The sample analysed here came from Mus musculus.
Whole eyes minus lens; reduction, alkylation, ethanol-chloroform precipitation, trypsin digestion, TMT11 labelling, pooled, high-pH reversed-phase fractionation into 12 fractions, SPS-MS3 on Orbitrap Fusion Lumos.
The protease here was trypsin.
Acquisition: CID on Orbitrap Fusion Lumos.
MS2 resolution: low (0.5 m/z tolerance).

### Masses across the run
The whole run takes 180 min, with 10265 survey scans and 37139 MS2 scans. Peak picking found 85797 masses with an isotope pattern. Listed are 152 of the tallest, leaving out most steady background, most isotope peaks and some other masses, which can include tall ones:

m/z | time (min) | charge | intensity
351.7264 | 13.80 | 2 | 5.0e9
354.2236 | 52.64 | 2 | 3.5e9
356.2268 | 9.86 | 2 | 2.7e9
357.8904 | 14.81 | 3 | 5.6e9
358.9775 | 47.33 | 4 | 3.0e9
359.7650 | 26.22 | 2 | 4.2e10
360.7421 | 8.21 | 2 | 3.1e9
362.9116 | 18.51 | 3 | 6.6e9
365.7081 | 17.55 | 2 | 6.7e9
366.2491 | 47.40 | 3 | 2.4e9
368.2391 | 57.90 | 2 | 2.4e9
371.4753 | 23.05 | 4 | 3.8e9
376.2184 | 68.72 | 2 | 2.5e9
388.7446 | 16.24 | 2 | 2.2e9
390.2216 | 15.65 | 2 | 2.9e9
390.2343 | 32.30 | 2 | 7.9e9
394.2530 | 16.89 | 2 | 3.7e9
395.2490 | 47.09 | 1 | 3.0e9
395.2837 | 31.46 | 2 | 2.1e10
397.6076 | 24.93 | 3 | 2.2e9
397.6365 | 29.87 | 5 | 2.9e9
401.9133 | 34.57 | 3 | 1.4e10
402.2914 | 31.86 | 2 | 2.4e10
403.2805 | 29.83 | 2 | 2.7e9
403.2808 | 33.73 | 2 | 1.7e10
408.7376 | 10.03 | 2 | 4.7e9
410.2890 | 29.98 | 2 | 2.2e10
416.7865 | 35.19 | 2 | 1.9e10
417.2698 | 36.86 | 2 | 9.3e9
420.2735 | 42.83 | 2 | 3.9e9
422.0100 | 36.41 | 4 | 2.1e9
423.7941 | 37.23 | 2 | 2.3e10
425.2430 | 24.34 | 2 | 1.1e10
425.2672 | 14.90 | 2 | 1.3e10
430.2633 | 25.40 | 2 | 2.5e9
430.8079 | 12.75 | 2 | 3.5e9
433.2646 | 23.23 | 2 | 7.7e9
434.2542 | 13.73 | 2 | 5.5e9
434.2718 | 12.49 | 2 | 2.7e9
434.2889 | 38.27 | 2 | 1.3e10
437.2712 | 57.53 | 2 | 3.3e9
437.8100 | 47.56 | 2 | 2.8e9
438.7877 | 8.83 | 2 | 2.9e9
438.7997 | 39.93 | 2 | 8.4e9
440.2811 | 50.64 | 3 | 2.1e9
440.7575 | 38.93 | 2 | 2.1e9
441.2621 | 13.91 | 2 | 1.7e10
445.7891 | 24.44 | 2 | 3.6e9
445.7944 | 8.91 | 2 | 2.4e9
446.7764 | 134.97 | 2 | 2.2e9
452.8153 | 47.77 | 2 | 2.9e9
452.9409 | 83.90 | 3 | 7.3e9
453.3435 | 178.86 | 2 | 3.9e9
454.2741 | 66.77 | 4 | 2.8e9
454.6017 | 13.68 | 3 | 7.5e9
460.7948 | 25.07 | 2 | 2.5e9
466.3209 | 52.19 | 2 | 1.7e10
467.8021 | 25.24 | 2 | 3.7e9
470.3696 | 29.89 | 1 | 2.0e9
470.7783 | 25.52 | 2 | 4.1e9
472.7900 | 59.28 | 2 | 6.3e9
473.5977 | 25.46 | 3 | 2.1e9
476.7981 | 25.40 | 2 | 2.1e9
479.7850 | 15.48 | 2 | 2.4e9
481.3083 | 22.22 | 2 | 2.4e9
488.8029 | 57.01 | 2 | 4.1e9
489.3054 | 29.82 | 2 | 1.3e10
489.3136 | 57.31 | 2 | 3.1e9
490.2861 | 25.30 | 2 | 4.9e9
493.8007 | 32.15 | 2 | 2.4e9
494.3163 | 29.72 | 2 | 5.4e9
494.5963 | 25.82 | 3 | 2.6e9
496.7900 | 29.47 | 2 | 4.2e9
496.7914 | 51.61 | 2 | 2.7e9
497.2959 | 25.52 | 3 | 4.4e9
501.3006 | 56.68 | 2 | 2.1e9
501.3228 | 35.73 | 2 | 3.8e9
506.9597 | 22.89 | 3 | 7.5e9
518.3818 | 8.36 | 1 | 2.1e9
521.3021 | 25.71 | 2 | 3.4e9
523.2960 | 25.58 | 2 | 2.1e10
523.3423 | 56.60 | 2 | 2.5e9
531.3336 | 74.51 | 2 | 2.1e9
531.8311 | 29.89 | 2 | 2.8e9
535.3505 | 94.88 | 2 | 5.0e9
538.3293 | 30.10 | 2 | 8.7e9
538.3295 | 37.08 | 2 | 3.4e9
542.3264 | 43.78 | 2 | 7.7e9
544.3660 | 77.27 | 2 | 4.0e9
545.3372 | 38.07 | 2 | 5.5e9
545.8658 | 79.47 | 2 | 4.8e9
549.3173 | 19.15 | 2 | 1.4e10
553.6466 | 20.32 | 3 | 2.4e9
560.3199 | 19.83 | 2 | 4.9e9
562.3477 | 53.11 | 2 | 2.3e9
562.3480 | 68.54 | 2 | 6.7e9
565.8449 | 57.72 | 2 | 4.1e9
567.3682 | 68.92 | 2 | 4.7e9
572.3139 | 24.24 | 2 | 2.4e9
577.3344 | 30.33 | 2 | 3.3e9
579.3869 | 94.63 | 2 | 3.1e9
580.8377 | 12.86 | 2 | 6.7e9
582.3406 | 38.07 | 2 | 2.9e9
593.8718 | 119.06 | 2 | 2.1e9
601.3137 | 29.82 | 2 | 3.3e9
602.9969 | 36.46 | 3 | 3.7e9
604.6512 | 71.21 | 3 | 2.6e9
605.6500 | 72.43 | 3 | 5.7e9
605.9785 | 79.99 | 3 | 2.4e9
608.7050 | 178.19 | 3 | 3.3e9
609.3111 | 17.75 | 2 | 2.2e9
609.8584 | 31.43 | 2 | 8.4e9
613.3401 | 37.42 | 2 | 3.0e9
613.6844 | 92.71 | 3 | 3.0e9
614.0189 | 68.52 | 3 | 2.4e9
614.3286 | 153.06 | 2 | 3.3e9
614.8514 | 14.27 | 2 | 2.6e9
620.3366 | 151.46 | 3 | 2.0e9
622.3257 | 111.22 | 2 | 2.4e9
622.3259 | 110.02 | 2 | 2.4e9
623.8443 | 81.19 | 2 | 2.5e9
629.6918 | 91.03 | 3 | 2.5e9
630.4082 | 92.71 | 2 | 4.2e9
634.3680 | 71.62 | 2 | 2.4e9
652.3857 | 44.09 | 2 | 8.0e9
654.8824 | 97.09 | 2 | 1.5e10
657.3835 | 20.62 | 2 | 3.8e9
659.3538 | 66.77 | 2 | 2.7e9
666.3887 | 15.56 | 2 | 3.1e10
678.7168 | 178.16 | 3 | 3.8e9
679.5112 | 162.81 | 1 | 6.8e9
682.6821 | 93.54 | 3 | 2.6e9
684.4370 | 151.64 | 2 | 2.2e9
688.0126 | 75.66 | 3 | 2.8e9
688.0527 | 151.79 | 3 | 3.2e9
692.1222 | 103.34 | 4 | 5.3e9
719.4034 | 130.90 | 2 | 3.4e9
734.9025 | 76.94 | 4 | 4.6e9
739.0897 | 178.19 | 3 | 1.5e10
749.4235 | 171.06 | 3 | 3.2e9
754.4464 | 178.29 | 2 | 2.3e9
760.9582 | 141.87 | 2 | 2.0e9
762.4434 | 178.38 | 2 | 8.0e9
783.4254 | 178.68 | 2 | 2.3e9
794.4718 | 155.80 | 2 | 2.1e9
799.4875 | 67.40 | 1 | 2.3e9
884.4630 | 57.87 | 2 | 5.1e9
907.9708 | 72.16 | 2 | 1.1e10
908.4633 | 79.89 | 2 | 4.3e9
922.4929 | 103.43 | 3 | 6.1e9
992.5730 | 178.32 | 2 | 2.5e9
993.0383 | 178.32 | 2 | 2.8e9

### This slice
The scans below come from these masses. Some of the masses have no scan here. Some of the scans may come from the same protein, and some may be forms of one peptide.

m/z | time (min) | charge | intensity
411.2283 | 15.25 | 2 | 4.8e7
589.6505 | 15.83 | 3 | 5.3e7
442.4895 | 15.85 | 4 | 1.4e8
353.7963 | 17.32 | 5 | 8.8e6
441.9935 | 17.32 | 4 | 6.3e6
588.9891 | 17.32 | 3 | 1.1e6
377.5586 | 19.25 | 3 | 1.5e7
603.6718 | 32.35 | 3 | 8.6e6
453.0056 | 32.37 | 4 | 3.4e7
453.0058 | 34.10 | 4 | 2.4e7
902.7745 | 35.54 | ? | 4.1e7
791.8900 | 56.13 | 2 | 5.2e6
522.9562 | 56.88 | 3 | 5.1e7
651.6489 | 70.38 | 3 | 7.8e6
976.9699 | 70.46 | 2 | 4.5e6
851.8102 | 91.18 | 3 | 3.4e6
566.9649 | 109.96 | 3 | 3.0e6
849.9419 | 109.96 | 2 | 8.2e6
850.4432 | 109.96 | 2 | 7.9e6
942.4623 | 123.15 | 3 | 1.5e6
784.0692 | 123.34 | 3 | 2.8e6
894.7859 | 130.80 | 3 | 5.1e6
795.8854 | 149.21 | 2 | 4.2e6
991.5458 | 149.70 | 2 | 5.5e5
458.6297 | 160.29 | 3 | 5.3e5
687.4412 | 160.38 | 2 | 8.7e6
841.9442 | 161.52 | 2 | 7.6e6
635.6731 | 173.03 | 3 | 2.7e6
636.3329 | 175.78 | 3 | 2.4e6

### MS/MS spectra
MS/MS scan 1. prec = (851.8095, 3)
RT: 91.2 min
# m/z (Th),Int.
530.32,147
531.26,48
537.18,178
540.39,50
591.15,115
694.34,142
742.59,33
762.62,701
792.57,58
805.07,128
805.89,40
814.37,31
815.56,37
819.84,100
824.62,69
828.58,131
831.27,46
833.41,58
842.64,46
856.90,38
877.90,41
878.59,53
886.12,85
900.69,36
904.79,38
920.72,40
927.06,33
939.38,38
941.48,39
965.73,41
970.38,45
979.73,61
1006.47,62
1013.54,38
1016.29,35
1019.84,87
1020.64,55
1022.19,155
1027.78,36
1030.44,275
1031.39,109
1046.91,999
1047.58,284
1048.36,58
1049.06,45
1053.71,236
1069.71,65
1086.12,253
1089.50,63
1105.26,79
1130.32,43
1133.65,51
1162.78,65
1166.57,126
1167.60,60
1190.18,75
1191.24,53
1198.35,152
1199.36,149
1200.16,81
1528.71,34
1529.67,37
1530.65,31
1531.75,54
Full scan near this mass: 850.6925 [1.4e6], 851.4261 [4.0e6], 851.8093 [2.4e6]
Fragment annotation: y7 at 842.64, y10 at 1166.57, y11(2+) at 762.62, y12(2+) at 819.84, y14(2+) at 927.06, y16(2+) at 1019.84, y18(2+) at 1105.26, b6 at 814.37, b8 at 1030.44, b9(2+) at 694.34, b11(2+) at 792.57, b13(2+) at 920.72, b17(2+) at 1133.65, b18(2+) at 1190.18, b8-NH3 at 1013.54, b8 M+1 at 1031.39, y10 M+1 at 1167.60
Possible sequences: {"(tmt)-DGNGQITDK(tmt)PVQQAQVQIR": 0.99}
Protein: Desmoglein-2 (Dsg2, O55111)

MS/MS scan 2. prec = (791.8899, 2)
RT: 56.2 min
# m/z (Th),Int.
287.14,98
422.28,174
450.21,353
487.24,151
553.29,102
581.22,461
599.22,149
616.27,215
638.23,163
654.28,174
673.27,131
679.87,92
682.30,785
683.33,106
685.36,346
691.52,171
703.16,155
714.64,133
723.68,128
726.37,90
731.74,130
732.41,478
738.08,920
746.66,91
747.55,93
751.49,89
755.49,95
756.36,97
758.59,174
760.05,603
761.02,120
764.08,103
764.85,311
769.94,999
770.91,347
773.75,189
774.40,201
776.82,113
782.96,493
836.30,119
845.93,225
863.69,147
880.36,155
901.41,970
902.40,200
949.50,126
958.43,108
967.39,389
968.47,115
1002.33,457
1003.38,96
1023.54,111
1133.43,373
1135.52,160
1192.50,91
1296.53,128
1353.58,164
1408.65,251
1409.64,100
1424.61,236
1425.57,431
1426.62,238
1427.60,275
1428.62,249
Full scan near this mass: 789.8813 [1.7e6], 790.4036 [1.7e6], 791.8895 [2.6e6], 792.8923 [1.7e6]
Fragment annotation: y6 at 616.27, y7 at 703.16, y9 at 901.41, y10 at 1002.33, y11 at 1133.43, y12 at 1296.53, b1 at 287.14, b2 at 450.21, b3 at 581.22, b4 at 682.30, b6 at 880.36, b7 at 967.39, b9 at 1135.52, b10 at 1192.50, b12 at 1408.65, y6-NH3 at 599.22, b7-H2O at 949.50, a2 at 422.28, a3 at 553.29, a4 at 654.28, precursor-H2O(2+) at 782.96, b4 M+1 at 683.33, y9 M+1 at 902.40, b7 M+1 at 968.47, y10 M+1 at 1003.38, b12 M+1 at 1409.64
Possible sequences: {"(tmt)-GYMTPTSPAGSER": 0.99}
Protein: Protein bassoon (Bsn, O88737)

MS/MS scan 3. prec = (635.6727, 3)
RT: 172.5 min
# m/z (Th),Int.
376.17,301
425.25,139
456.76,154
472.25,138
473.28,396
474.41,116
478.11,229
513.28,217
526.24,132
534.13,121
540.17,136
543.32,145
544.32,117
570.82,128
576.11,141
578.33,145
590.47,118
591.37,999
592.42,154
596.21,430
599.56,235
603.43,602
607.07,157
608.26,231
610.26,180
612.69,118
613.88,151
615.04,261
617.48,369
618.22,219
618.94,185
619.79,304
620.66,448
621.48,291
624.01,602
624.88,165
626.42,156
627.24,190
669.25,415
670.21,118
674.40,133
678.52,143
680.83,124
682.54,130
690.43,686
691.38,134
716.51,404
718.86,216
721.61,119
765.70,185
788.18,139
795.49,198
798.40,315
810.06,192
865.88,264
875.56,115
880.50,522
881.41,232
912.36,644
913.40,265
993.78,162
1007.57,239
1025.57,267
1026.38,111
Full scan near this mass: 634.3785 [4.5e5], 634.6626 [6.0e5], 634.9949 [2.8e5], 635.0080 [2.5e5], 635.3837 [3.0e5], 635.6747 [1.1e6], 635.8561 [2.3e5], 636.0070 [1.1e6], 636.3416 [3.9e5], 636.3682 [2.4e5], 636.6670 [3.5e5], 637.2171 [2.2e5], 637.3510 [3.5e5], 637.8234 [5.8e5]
Fragment annotation: y3 at 425.25, y5 at 669.25, y6 at 798.40, y7 at 912.36, y7(2+) at 456.76, y8 at 1025.57, y8(2+) at 513.28, y9(2+) at 608.26, y12(2+) at 788.18, b3 at 591.37, b4 at 690.43, b5 at 880.50, b8(2+) at 618.94, b12(2+) at 865.88, b3 M+1 at 592.42, y5 M+1 at 670.21, b4 M+1 at 691.38, b5 M+1 at 881.41, y7 M+1 at 913.40, y8 M+1 at 1026.38
Possible sequences: {"(tmt)-TFLVW(kyn)INEEDHLR": 0.90}
Protein: Creatine kinase B-type (Ckb, Q04447)

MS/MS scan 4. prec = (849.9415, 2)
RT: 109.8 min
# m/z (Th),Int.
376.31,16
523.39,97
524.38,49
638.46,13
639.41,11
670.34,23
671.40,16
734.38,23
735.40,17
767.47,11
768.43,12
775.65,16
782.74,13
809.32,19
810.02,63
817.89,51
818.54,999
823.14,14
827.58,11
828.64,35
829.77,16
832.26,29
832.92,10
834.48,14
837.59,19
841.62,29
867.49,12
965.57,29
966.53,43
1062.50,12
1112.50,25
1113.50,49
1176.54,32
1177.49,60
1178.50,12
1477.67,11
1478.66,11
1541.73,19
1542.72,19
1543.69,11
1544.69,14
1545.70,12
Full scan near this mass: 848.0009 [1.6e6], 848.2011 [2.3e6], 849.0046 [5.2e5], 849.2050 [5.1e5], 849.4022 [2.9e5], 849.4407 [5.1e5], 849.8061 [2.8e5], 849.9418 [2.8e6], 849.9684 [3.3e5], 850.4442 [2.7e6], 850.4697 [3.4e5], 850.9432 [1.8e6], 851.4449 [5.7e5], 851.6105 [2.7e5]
Fragment annotation: y1 at 376.31, y2 at 523.39, y4 at 767.47, y6 at 965.57, b4 at 734.38, b8 at 1176.54
Possible sequences: {"(tmt)-NM(ox)QDVVEDFK(tmt)": 0.90}
Protein: Keratin, type II cytoskeletal 7 (Krt7, Q9DCV7) (or a close relative)

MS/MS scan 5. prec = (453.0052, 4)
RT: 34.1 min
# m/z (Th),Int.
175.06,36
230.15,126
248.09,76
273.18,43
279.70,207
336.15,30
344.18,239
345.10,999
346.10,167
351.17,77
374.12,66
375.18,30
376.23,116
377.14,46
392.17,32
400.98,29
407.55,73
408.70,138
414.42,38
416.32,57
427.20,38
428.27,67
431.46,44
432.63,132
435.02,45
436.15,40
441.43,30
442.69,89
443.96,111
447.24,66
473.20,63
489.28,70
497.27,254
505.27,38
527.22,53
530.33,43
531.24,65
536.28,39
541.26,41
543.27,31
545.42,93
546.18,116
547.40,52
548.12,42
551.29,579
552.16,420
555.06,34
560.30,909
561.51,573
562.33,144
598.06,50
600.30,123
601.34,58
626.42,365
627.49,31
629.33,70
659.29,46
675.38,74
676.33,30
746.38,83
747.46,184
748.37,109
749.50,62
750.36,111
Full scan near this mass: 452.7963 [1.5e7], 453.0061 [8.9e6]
Fragment annotation: y1 at 175.06, y4(2+) at 279.70, y5(3+) at 230.15, y6(2+) at 408.70, b3(2+) at 432.63, b4(2+) at 497.27, b6(2+) at 626.42, b1 or y5(2+) at 344.18
Possible sequences: {"(tmt)-NK(tmt)YEEEINRR": 0.99}
Protein: Keratin, type II cytoskeletal 7 (Krt7, Q9DCV7) (or a close relative)

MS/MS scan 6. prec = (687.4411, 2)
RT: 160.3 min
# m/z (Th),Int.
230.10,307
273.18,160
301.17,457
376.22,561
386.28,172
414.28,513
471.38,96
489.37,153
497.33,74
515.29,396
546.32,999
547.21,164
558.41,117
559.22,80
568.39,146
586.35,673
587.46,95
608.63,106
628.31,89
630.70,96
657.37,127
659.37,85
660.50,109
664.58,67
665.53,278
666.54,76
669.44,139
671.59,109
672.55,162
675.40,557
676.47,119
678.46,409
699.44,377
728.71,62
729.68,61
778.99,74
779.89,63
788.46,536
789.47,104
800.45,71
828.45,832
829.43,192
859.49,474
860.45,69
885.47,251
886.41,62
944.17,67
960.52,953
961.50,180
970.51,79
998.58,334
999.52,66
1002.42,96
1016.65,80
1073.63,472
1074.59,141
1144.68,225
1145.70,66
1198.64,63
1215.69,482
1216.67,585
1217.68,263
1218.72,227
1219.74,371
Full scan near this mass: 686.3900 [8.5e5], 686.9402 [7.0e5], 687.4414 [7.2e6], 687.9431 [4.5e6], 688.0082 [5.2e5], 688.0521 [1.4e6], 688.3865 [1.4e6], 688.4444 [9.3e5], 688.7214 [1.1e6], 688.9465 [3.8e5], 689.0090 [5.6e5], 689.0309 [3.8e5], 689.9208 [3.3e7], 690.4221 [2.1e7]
Fragment annotation: y1 at 376.22, y2 at 489.37, y3 at 546.32, y4 at 675.40, y5 at 788.46, y6 at 859.49, y7 at 960.52, y8 at 1073.63, b1 at 301.17, b2 at 414.28, b3 at 515.29, b4 at 586.35, b5 at 699.44, b6 at 828.45, b7 at 885.47, b8 at 998.58, y2-H2O at 471.38, y4-H2O at 657.37, b3-H2O at 497.33, b4-H2O at 568.39, a1 at 273.18, a2 at 386.28, a6 at 800.45, a8 at 970.51, precursor-H2O(2+) at 678.46, y3 M+1 at 547.21, b4 M+1 at 587.46, y4 M+1 at 676.47, y5 M+1 at 789.47, b6 M+1 at 829.43, y6 M+1 at 860.45, b7 M+1 at 886.41, y7 M+1 at 961.50, b8 M+1 at 999.52, y8 M+1 at 1074.59
Possible sequences: {"(tmt)-AITALEGLK(tmt)": 0.99}
Protein: Creatine kinase S-type, mitochondrial (Ckmt2, Q6P8J7)

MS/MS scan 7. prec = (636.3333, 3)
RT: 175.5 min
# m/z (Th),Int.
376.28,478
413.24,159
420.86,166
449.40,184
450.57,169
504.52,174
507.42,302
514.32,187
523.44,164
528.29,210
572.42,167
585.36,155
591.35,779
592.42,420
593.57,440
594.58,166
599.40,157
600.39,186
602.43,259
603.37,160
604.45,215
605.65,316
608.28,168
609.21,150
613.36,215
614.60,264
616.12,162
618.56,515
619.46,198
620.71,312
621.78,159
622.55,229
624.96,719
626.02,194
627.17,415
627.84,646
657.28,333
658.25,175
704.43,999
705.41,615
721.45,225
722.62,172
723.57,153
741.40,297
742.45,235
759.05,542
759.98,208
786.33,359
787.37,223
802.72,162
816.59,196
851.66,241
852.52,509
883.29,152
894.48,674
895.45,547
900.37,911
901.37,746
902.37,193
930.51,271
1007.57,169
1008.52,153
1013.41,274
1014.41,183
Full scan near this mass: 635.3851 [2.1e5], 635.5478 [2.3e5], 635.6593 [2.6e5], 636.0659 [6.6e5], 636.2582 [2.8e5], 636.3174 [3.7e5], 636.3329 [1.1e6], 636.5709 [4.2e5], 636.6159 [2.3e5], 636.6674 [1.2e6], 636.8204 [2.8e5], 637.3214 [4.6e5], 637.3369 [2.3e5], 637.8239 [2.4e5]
Fragment annotation: y3 at 413.24, y4 at 528.29, y5 at 657.28, y6 at 786.33, y7 at 900.37, y8 at 1013.41, y8(2+) at 507.42, y9(2+) at 602.43, b3 at 591.35, b4 at 704.43, b5 at 894.48, b6 at 1007.57, b6(2+) at 504.52, b11(2+) at 816.59, y5 M+1 at 658.25, y6 M+1 at 787.37, y8 M+1 at 1014.41
Possible sequences: {"(tmt)-TFLIW(kyn)INEEDHTR": 0.90}
Protein: Creatine kinase S-type, mitochondrial (Ckmt2, Q6P8J7)

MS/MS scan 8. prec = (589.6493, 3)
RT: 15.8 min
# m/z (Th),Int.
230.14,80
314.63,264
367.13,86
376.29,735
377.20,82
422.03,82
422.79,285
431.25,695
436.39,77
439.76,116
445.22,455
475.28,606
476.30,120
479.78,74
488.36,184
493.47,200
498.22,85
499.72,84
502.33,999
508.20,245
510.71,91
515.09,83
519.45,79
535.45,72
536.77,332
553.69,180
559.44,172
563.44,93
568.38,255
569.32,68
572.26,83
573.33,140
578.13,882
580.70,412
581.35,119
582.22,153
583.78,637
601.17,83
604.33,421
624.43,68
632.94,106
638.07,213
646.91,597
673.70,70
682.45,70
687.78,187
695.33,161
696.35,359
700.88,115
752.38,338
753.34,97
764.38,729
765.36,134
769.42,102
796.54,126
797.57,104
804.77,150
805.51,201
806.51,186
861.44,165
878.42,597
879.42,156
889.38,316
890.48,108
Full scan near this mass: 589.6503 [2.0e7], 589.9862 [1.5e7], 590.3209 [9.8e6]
Fragment annotation: y1 at 376.29, y2 at 475.28, y3 at 604.33, y4 at 764.38, y5 at 878.42, y5(2+) at 439.76, y6(2+) at 508.20, y7(2+) at 536.77, y10(2+) at 700.88, b1 at 367.13, b3 at 581.35, b4 at 695.33, b5 at 752.38, b6 at 889.38, b6(2+) at 445.22, b7(2+) at 502.33, b8(2+) at 582.22, b9(2+) at 646.91, b10(2+) at 696.35, b6-H2O(2+) at 436.39, b8-H2O(2+) at 573.33, y5-NH3 or a6 at 861.44, precursor-H2O(3+) at 583.78, y1 M+1 at 377.20, y2 M+1 at 476.30, b5 M+1 at 753.34, y4 M+1 at 765.36, y5 M+1 at 879.42, b6 M+1 at 890.48
Possible sequences: {"(tmt)-HTINGHNC(cam)EVK(tmt)": 0.99}
Protein: Heterogeneous nuclear ribonucleoprotein A3 (Hnrnpa3, Q8BG05)

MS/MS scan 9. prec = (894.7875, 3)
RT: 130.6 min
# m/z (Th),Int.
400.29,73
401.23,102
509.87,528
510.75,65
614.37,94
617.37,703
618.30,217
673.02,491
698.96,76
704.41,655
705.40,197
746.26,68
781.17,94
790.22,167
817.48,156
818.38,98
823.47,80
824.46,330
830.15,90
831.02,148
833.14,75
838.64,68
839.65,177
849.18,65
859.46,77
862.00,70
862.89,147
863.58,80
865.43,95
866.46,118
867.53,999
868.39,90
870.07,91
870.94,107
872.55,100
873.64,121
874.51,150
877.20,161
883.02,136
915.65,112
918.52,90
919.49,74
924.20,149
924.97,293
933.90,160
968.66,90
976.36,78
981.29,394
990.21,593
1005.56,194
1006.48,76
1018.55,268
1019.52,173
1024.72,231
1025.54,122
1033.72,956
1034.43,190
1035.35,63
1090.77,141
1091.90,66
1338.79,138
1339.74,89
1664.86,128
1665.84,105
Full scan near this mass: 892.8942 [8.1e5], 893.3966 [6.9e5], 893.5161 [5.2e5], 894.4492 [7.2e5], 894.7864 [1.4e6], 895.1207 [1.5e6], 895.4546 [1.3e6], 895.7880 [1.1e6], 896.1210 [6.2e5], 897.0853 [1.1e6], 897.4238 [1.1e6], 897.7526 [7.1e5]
Fragment annotation: y4 at 617.37, y5 at 704.41, y6 at 817.48, y7 at 918.52, y8 at 1005.56, y11 at 1338.79, y14 at 1664.86, y14(2+) at 833.14, b3 at 614.37, b6 at 1018.55, b6(2+) at 509.87, b9(2+) at 673.02, b10(2+) at 746.26, b11(2+) at 790.22, b12(2+) at 839.65, b13(2+) at 883.02, b14(2+) at 933.90, b15(2+) at 990.21, b16(2+) at 1033.72, b16-H2O(2+) at 1024.72, y4 M+1 at 618.30, y5 M+1 at 705.40, y6 M+1 at 818.38, y8 M+1 at 1006.48, b6 M+1 at 1019.52, y11 M+1 at 1339.74, y14 M+1 at 1665.84
Possible sequences: {"(tmt)-IRDC(cam)EDPNDFSVSTLSPSGK(tmt)": 0.99}
Protein: 1-phosphatidylinositol 4,5-bisphosphate phosphodiesterase eta-2 (Plch2, A2AP18)

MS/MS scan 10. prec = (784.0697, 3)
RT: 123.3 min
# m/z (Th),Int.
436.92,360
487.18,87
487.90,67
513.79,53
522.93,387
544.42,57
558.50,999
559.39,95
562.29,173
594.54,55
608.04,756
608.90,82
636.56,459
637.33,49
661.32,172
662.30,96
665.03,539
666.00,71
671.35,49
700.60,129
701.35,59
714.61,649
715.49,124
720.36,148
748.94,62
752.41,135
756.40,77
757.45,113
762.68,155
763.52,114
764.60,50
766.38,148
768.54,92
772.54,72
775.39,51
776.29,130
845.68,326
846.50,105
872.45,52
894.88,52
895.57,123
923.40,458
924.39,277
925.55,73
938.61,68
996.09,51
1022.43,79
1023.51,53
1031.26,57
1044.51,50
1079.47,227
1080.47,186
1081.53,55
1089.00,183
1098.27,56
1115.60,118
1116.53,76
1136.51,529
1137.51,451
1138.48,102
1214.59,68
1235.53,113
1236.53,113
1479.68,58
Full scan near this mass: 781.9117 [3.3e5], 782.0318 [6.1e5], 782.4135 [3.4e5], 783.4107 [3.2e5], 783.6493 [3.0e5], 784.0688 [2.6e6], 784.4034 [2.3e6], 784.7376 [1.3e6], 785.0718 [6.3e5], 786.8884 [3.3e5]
Fragment annotation: y5 at 562.29, y6 at 661.32, y7 at 776.29, y8 at 923.40, y9 at 1022.43, y10 at 1079.47, y11 at 1136.51, y12 at 1235.53, b3 at 544.42, b6 at 757.45, b7 at 872.45, b7(2+) at 436.92, b8(2+) at 487.18, b9 at 1044.51, b9(2+) at 522.93, b10 at 1115.60, b10(2+) at 558.50, b11 at 1214.59, b11(2+) at 608.04, b12(2+) at 636.56, b13(2+) at 665.03, b14(2+) at 714.61, b16(2+) at 845.68, b18(2+) at 938.61, b20(2+) at 1031.26, b21(2+) at 1089.00, y6 M+1 at 662.30, y8 M+1 at 924.39, y9 M+1 at 1023.51, y10 M+1 at 1080.47, b10 M+1 at 1116.53, y11 M+1 at 1137.51
Possible sequences: {"(tmt)-RGTGGVDTAAVGGVFDVSNADR": 0.99}
Protein: Creatine kinase B-type (Ckb, Q04447)

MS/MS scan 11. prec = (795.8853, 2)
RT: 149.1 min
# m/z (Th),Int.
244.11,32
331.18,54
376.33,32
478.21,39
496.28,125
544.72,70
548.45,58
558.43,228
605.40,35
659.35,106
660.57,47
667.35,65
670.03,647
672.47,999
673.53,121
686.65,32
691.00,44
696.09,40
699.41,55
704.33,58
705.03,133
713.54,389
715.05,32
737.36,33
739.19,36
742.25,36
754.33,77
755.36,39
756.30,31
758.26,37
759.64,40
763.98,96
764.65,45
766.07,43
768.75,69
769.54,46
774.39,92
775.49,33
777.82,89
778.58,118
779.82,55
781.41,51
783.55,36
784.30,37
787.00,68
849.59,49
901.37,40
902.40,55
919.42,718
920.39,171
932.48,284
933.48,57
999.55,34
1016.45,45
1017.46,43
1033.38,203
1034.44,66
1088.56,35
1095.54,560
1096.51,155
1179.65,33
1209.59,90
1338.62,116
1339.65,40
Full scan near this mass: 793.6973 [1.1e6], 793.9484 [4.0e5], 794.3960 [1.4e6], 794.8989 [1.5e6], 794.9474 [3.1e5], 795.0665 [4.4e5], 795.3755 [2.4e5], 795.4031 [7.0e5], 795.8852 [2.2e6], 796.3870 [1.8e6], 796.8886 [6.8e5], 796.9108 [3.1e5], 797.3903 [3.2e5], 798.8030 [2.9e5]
Fragment annotation: y4 at 496.28, y5 at 659.35, y7 at 919.42, y8 at 1033.38, b3 at 558.43, b4 at 672.47, b6 at 932.48, b7 at 1095.54, b8 at 1209.59, b9 at 1338.62, y4-H2O at 478.21, y7-H2O at 901.37, y7-NH3 at 902.40, y8-NH3 at 1016.45, precursor-H2O(2+) at 787.00, b4 M+1 at 673.53, y7 M+1 at 920.39, b6 M+1 at 933.48, y8 M+1 at 1034.44, b7 M+1 at 1096.51, b9 M+1 at 1339.65
Possible sequences: {"(tmt)-NTLNPYYNESF": 0.99}
Protein: Synaptotagmin-1 (Syt1, P46096)

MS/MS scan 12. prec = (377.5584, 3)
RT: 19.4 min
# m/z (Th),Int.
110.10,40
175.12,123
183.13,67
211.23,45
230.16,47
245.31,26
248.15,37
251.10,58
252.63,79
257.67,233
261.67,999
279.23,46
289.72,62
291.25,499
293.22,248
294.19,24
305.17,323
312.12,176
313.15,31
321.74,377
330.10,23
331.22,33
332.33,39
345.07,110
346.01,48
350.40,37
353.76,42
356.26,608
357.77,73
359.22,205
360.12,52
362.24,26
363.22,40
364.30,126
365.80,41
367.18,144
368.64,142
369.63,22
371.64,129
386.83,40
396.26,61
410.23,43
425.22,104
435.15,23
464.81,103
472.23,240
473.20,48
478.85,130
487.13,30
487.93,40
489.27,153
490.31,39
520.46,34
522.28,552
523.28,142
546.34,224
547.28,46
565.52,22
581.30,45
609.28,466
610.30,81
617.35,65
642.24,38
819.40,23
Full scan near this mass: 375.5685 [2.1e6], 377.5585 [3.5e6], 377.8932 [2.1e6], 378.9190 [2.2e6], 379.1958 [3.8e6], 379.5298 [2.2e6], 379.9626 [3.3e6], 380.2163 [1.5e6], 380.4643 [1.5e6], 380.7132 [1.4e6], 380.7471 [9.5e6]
Fragment annotation: y1 at 175.12, y2 at 312.12, y3 at 425.22, y4 at 522.28, y4(2+) at 261.67, y6(2+) at 386.83, b1 at 359.22, b2 at 472.23, b3 at 609.28, b3(2+) at 305.17, b4(2+) at 353.76, b5 at 819.40, b5(2+) at 410.23, b6(2+) at 478.85, a1 at 331.22, a3 at 581.30, precursor-H2O(3+) at 371.64, imm(H) at 110.10, b1 M+1 at 360.12, b2 M+1 at 473.20, y4 M+1 at 523.28, b3 M+1 at 610.30
Possible sequences: {"(tmt)-ELHPLHR": 0.99}
Protein: Pseudouridylate synthase RPUSD2 (Rpusd2, Q149F1)

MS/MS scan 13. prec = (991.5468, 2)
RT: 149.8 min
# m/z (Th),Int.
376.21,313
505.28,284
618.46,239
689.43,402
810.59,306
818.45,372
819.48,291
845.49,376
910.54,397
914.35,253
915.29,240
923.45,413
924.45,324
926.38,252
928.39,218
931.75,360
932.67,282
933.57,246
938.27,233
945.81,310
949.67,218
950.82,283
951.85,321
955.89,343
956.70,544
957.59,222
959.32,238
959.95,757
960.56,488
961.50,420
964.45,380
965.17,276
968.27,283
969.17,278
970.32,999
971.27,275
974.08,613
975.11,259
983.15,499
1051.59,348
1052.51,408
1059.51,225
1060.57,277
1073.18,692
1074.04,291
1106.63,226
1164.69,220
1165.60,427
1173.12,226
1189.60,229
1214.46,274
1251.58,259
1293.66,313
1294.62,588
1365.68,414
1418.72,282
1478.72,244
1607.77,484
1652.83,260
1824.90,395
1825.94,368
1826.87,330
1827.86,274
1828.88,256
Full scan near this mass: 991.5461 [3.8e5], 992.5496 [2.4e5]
Fragment annotation: y1 at 376.21, y2 at 505.28, y3 at 618.46, y4 at 689.43, y5 at 818.45, y6 at 931.75, y7 at 1059.51, b6 at 923.45, b7 at 1051.59, b8 at 1164.69, b9 at 1293.66
Possible sequences: {"(tmt)-TSFTQEQIEALEK(tmt)": 0.90}
Protein: Paired box protein Pax-6 (Pax6, P63015)

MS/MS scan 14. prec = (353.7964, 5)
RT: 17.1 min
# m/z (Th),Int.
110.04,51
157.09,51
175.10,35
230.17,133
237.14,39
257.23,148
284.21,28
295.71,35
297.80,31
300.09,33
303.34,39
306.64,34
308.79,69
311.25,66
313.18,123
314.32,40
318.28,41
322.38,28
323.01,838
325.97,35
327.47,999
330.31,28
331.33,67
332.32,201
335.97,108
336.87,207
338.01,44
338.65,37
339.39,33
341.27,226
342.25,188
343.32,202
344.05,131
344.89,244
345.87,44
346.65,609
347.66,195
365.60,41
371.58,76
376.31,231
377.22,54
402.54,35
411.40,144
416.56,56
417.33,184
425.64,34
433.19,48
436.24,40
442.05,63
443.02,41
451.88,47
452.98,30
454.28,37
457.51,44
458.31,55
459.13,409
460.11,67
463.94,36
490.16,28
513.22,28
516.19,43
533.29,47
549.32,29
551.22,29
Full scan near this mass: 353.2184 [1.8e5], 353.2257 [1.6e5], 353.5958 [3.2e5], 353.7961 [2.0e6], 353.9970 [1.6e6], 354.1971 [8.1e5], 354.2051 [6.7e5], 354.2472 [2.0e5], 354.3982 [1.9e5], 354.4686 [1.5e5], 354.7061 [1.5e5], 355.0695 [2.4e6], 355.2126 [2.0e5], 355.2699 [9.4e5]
Fragment annotation: y1 at 376.31, y2 at 513.22, y2(2+) at 257.23, b1 at 344.05, b2 at 459.13, b2(2+) at 230.17, b3 at 516.19, b4(2+) at 327.47, imm(H) at 110.04, y1 M+1 at 377.22, b2 M+1 at 460.11
Possible sequences: {"(tmt)-NDGHVYHTVHK(tmt)": 0.95}
Protein: Sodium-dependent phosphate transporter 2 (Slc20a2, Q80UP8)

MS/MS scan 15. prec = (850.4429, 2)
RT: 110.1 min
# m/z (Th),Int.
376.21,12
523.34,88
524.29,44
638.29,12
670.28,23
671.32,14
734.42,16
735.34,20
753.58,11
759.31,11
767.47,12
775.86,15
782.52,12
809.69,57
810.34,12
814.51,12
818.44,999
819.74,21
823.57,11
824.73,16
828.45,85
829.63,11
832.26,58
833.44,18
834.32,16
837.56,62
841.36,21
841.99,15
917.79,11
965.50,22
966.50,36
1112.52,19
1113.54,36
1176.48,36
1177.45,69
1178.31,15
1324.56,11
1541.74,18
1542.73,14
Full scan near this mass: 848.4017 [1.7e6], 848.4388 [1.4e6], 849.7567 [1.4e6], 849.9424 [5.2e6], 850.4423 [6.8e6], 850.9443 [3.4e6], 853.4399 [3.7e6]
Fragment annotation: y2 at 523.34, y6 at 965.50, b8 at 1176.48
Possible sequences: {"(tmt)-NM(ox)QDVVEDFK(tmt) as its M+1 isotope": 0.90}
Protein: Keratin, type II cytoskeletal 7 (Krt7, Q9DCV7) (or a close relative)

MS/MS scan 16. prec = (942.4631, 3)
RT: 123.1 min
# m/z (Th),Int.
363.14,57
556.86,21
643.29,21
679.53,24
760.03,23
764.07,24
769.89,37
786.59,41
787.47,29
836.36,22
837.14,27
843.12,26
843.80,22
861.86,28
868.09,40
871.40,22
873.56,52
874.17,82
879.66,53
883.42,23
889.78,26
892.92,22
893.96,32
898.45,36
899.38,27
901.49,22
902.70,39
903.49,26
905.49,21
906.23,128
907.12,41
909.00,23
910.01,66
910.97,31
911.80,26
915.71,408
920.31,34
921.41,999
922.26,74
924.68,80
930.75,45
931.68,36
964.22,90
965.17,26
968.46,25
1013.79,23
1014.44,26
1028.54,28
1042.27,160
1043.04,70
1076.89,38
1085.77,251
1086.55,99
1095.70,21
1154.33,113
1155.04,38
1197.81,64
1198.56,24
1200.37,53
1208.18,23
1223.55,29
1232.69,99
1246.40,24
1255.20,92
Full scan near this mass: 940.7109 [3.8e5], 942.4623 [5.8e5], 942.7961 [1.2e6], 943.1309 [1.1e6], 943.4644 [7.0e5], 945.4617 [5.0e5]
Fragment annotation: y3 at 363.14, y15(2+) at 786.59, y16(2+) at 843.12, y18(2+) at 964.22, y19(2+) at 1013.79, y20(2+) at 1042.27, y21(2+) at 1085.77, y22(2+) at 1154.33, y23(2+) at 1197.81, y8-NH3 at 924.68
Possible sequences: {"(ac)-M(ox)QNSHSGVNQLGGVFVNGRPLPDSTR": 0.90}
Protein: Paired box protein Pax-6 (Pax6, P63015)

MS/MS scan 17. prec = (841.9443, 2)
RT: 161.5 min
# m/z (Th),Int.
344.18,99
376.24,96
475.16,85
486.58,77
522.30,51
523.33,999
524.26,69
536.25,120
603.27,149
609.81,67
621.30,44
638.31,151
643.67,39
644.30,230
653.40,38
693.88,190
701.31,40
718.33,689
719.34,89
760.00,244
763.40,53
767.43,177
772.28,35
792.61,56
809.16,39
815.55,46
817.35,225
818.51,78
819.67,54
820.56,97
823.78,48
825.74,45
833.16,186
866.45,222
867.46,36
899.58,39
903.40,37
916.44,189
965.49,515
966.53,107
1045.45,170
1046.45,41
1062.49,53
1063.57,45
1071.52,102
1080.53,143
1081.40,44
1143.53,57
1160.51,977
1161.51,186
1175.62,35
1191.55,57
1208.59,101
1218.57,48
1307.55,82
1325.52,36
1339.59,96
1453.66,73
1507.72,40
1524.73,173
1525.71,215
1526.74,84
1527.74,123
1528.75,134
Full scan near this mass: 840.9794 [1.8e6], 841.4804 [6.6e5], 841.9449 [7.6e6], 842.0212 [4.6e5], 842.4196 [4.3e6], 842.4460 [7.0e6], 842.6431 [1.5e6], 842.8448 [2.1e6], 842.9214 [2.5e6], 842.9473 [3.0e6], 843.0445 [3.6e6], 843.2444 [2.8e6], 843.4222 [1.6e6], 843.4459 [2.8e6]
Against scan 4, the neutral mass is about 15.99 Da lighter. Recurring here: that scan's y1, y2, y4 and y6. Shifted by that mass: that scan's b4 to 718.33, b8 to 1160.51.
Fragment annotation: y1 at 376.24, y2 at 523.33, y3 at 638.31, y4 at 767.43, y5 at 866.45, y6 at 965.49, y7 at 1080.53, y8 at 1208.59, y9 at 1339.59, b1 at 344.18, b2 at 475.16, b3 at 603.27, b4 at 718.33, b5 at 817.35, b6 at 916.44, b7 at 1045.45, b8 at 1160.51, b9 at 1307.55, y3-NH3 at 621.30, y7-H2O at 1062.49, y8-NH3 at 1191.55, b4-NH3 at 701.31, b8-NH3 at 1143.53, precursor-H2O(2+) at 833.16, y2 M+1 at 524.26, b4 M+1 at 719.34, b5 M+1 at 818.51, y5 M+1 at 867.46, y6 M+1 at 966.53, b7 M+1 at 1046.45, y7 M+1 at 1081.40, b8 M+1 at 1161.51
Possible sequences: {"(tmt)-NMQDVVEDFK(tmt)": 0.99}
Protein: Keratin, type II cytoskeletal 7 (Krt7, Q9DCV7) (or a close relative)

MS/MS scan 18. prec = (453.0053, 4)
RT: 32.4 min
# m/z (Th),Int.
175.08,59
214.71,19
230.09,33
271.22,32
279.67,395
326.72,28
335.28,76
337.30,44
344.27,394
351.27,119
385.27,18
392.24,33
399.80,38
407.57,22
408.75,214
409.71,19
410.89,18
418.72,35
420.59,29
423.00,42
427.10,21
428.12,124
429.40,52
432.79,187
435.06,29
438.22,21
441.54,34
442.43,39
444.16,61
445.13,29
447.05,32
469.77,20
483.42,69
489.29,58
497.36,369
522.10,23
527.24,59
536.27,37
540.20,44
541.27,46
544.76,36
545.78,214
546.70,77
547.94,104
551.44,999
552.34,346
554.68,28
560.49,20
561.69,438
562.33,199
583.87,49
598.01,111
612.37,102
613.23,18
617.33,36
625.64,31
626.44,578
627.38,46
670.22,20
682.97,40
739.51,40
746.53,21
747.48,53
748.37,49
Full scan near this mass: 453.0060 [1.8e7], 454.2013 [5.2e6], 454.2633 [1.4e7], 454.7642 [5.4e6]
The same precursor as scan 5, but 2 min earlier. Shared peaks include scan 5's b3(2+), b4(2+), b6(2+), y1, y4(2+) and y6(2+).
Fragment annotation: y1 at 175.08, y4(2+) at 279.67, y6(2+) at 408.75, b2(2+) at 351.27, b3(2+) at 432.79, b4(2+) at 497.36, b5(2+) at 561.69, b6(2+) at 626.44, y3-NH3 at 428.12, b1 or y5(2+) at 344.27, b9(3+) or y8-H2O(2+) at 545.78
Possible sequences: {"(tmt)-NK(tmt)YEEEINRR": 0.99}
Protein: Keratin, type II cytoskeletal 7 (Krt7, Q9DCV7) (or a close relative)

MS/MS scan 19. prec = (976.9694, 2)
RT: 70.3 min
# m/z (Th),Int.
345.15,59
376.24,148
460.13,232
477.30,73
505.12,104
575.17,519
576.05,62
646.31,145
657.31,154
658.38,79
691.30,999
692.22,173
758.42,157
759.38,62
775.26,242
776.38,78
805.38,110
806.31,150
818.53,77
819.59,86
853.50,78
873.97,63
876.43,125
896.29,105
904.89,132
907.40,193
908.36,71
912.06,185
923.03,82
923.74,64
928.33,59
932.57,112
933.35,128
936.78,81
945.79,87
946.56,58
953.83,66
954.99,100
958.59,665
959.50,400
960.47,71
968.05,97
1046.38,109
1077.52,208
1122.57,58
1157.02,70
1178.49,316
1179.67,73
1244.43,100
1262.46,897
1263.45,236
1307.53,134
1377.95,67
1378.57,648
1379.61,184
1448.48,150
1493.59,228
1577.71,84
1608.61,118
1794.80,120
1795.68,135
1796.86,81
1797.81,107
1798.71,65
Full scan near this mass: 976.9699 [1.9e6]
Fragment annotation: y1 at 376.24, y2 at 505.12, y4 at 691.30, y5 at 806.31, y6 at 907.40, y8 at 1077.52, y9 at 1178.49, y10 at 1307.53, y11 at 1378.57, y12 at 1493.59, y13 at 1608.61, b1 at 345.15, b2 at 460.13, b3 at 575.17, b4 at 646.31, b5 at 775.26, b6 at 876.43, b7 at 933.35, b8 at 1046.38, b10 at 1262.46, b12 at 1448.48, b13 at 1577.71, b10-H2O at 1244.43, precursor-H2O(2+) at 968.05, b3 M+1 at 576.05, y4 M+1 at 692.22, b5 M+1 at 776.38, y6 M+1 at 908.36, y9 M+1 at 1179.67, b10 M+1 at 1263.45, y11 M+1 at 1379.61
Possible sequences: {"(tmt)-DDDAETGLTDGEEK(tmt)": 0.99}
Protein: Synaptotagmin-1 (Syt1, P46096)

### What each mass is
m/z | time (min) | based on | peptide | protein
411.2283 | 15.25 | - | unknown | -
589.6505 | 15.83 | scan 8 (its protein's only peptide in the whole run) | (tmt)-HTINGHNC(cam)EVK(tmt) | Hnrnpa3 (rests on one peptide)
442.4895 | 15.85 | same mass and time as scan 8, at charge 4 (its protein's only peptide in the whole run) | (tmt)-HTINGHNC(cam)EVK(tmt) | Hnrnpa3 (rests on one peptide)
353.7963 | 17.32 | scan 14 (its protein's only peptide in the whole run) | (tmt)-NDGHVYHTVHK(tmt) | Slc20a2 (rests on one peptide)
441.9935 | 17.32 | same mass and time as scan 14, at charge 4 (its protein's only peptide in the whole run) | (tmt)-NDGHVYHTVHK(tmt) | Slc20a2 (rests on one peptide)
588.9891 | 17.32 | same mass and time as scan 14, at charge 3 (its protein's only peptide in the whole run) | (tmt)-NDGHVYHTVHK(tmt) | Slc20a2 (rests on one peptide)
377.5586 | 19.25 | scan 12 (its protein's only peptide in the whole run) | (tmt)-ELHPLHR | Rpusd2 (rests on one peptide)
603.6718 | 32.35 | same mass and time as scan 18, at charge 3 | (tmt)-NK(tmt)YEEEINRR | Krt7 (or a close relative)
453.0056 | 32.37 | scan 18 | (tmt)-NK(tmt)YEEEINRR | Krt7 (or a close relative)
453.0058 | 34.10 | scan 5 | (tmt)-NK(tmt)YEEEINRR | Krt7 (or a close relative)
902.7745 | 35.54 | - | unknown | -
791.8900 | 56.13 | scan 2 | (tmt)-GYMTPTSPAGSER | Bsn
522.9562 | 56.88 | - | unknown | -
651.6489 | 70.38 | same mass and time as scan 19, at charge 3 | (tmt)-DDDAETGLTDGEEK(tmt) | Syt1
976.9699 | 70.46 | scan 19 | (tmt)-DDDAETGLTDGEEK(tmt) | Syt1
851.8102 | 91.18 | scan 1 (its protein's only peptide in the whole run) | (tmt)-DGNGQITDK(tmt)PVQQAQVQIR | Dsg2 (rests on one peptide)
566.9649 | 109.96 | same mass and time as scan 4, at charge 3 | (tmt)-NM(ox)QDVVEDFK(tmt) | Krt7 (or a close relative)
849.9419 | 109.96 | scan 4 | (tmt)-NM(ox)QDVVEDFK(tmt) | Krt7 (or a close relative)
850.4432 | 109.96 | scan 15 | (tmt)-NM(ox)QDVVEDFK(tmt) as its M+1 isotope | Krt7 (or a close relative)
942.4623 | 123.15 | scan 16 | (ac)-M(ox)QNSHSGVNQLGGVFVNGRPLPDSTR | Pax6
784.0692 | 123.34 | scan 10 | (tmt)-RGTGGVDTAAVGGVFDVSNADR | Ckb
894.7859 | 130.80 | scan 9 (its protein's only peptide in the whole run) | (tmt)-IRDC(cam)EDPNDFSVSTLSPSGK(tmt) | Plch2 (rests on one peptide)
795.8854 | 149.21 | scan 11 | (tmt)-NTLNPYYNESF | Syt1
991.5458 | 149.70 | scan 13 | (tmt)-TSFTQEQIEALEK(tmt) | Pax6
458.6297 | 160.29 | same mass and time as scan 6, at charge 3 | (tmt)-AITALEGLK(tmt) | Ckmt2
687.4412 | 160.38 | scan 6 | (tmt)-AITALEGLK(tmt) | Ckmt2
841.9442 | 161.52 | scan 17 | (tmt)-NMQDVVEDFK(tmt) | Krt7 (or a close relative)
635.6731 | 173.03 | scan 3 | (tmt)-TFLVW(kyn)INEEDHLR | Ckb
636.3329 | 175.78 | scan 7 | (tmt)-TFLIW(kyn)INEEDHTR | Ckmt2

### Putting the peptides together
- Scans 3 and 10: 2 peptides of Creatine kinase B-type (Ckb, Q04447). These scans cover residues 224-236 and 320-341 of its 381 residues.
- Scans 4, 5, 15, 17 and 18: 2 peptides of Keratin, type II cytoskeletal 7 (Krt7, Q9DCV7). These scans cover residues 162-181 of its 457 residues.
- Scans 6 and 7: 2 peptides of Creatine kinase S-type, mitochondrial (Ckmt2, Q6P8J7). These scans cover residues 192-200 and 258-270 of its 419 residues.
- Scans 11 and 19: 2 peptides of Synaptotagmin-1 (Syt1, P46096). These scans cover residues 120-133 and 333-343 of its 421 residues.
- Scans 13 and 16: 2 peptides of Paired box protein Pax-6 (Pax6, P63015). These scans cover residues 1-26 and 215-227 of its 422 residues.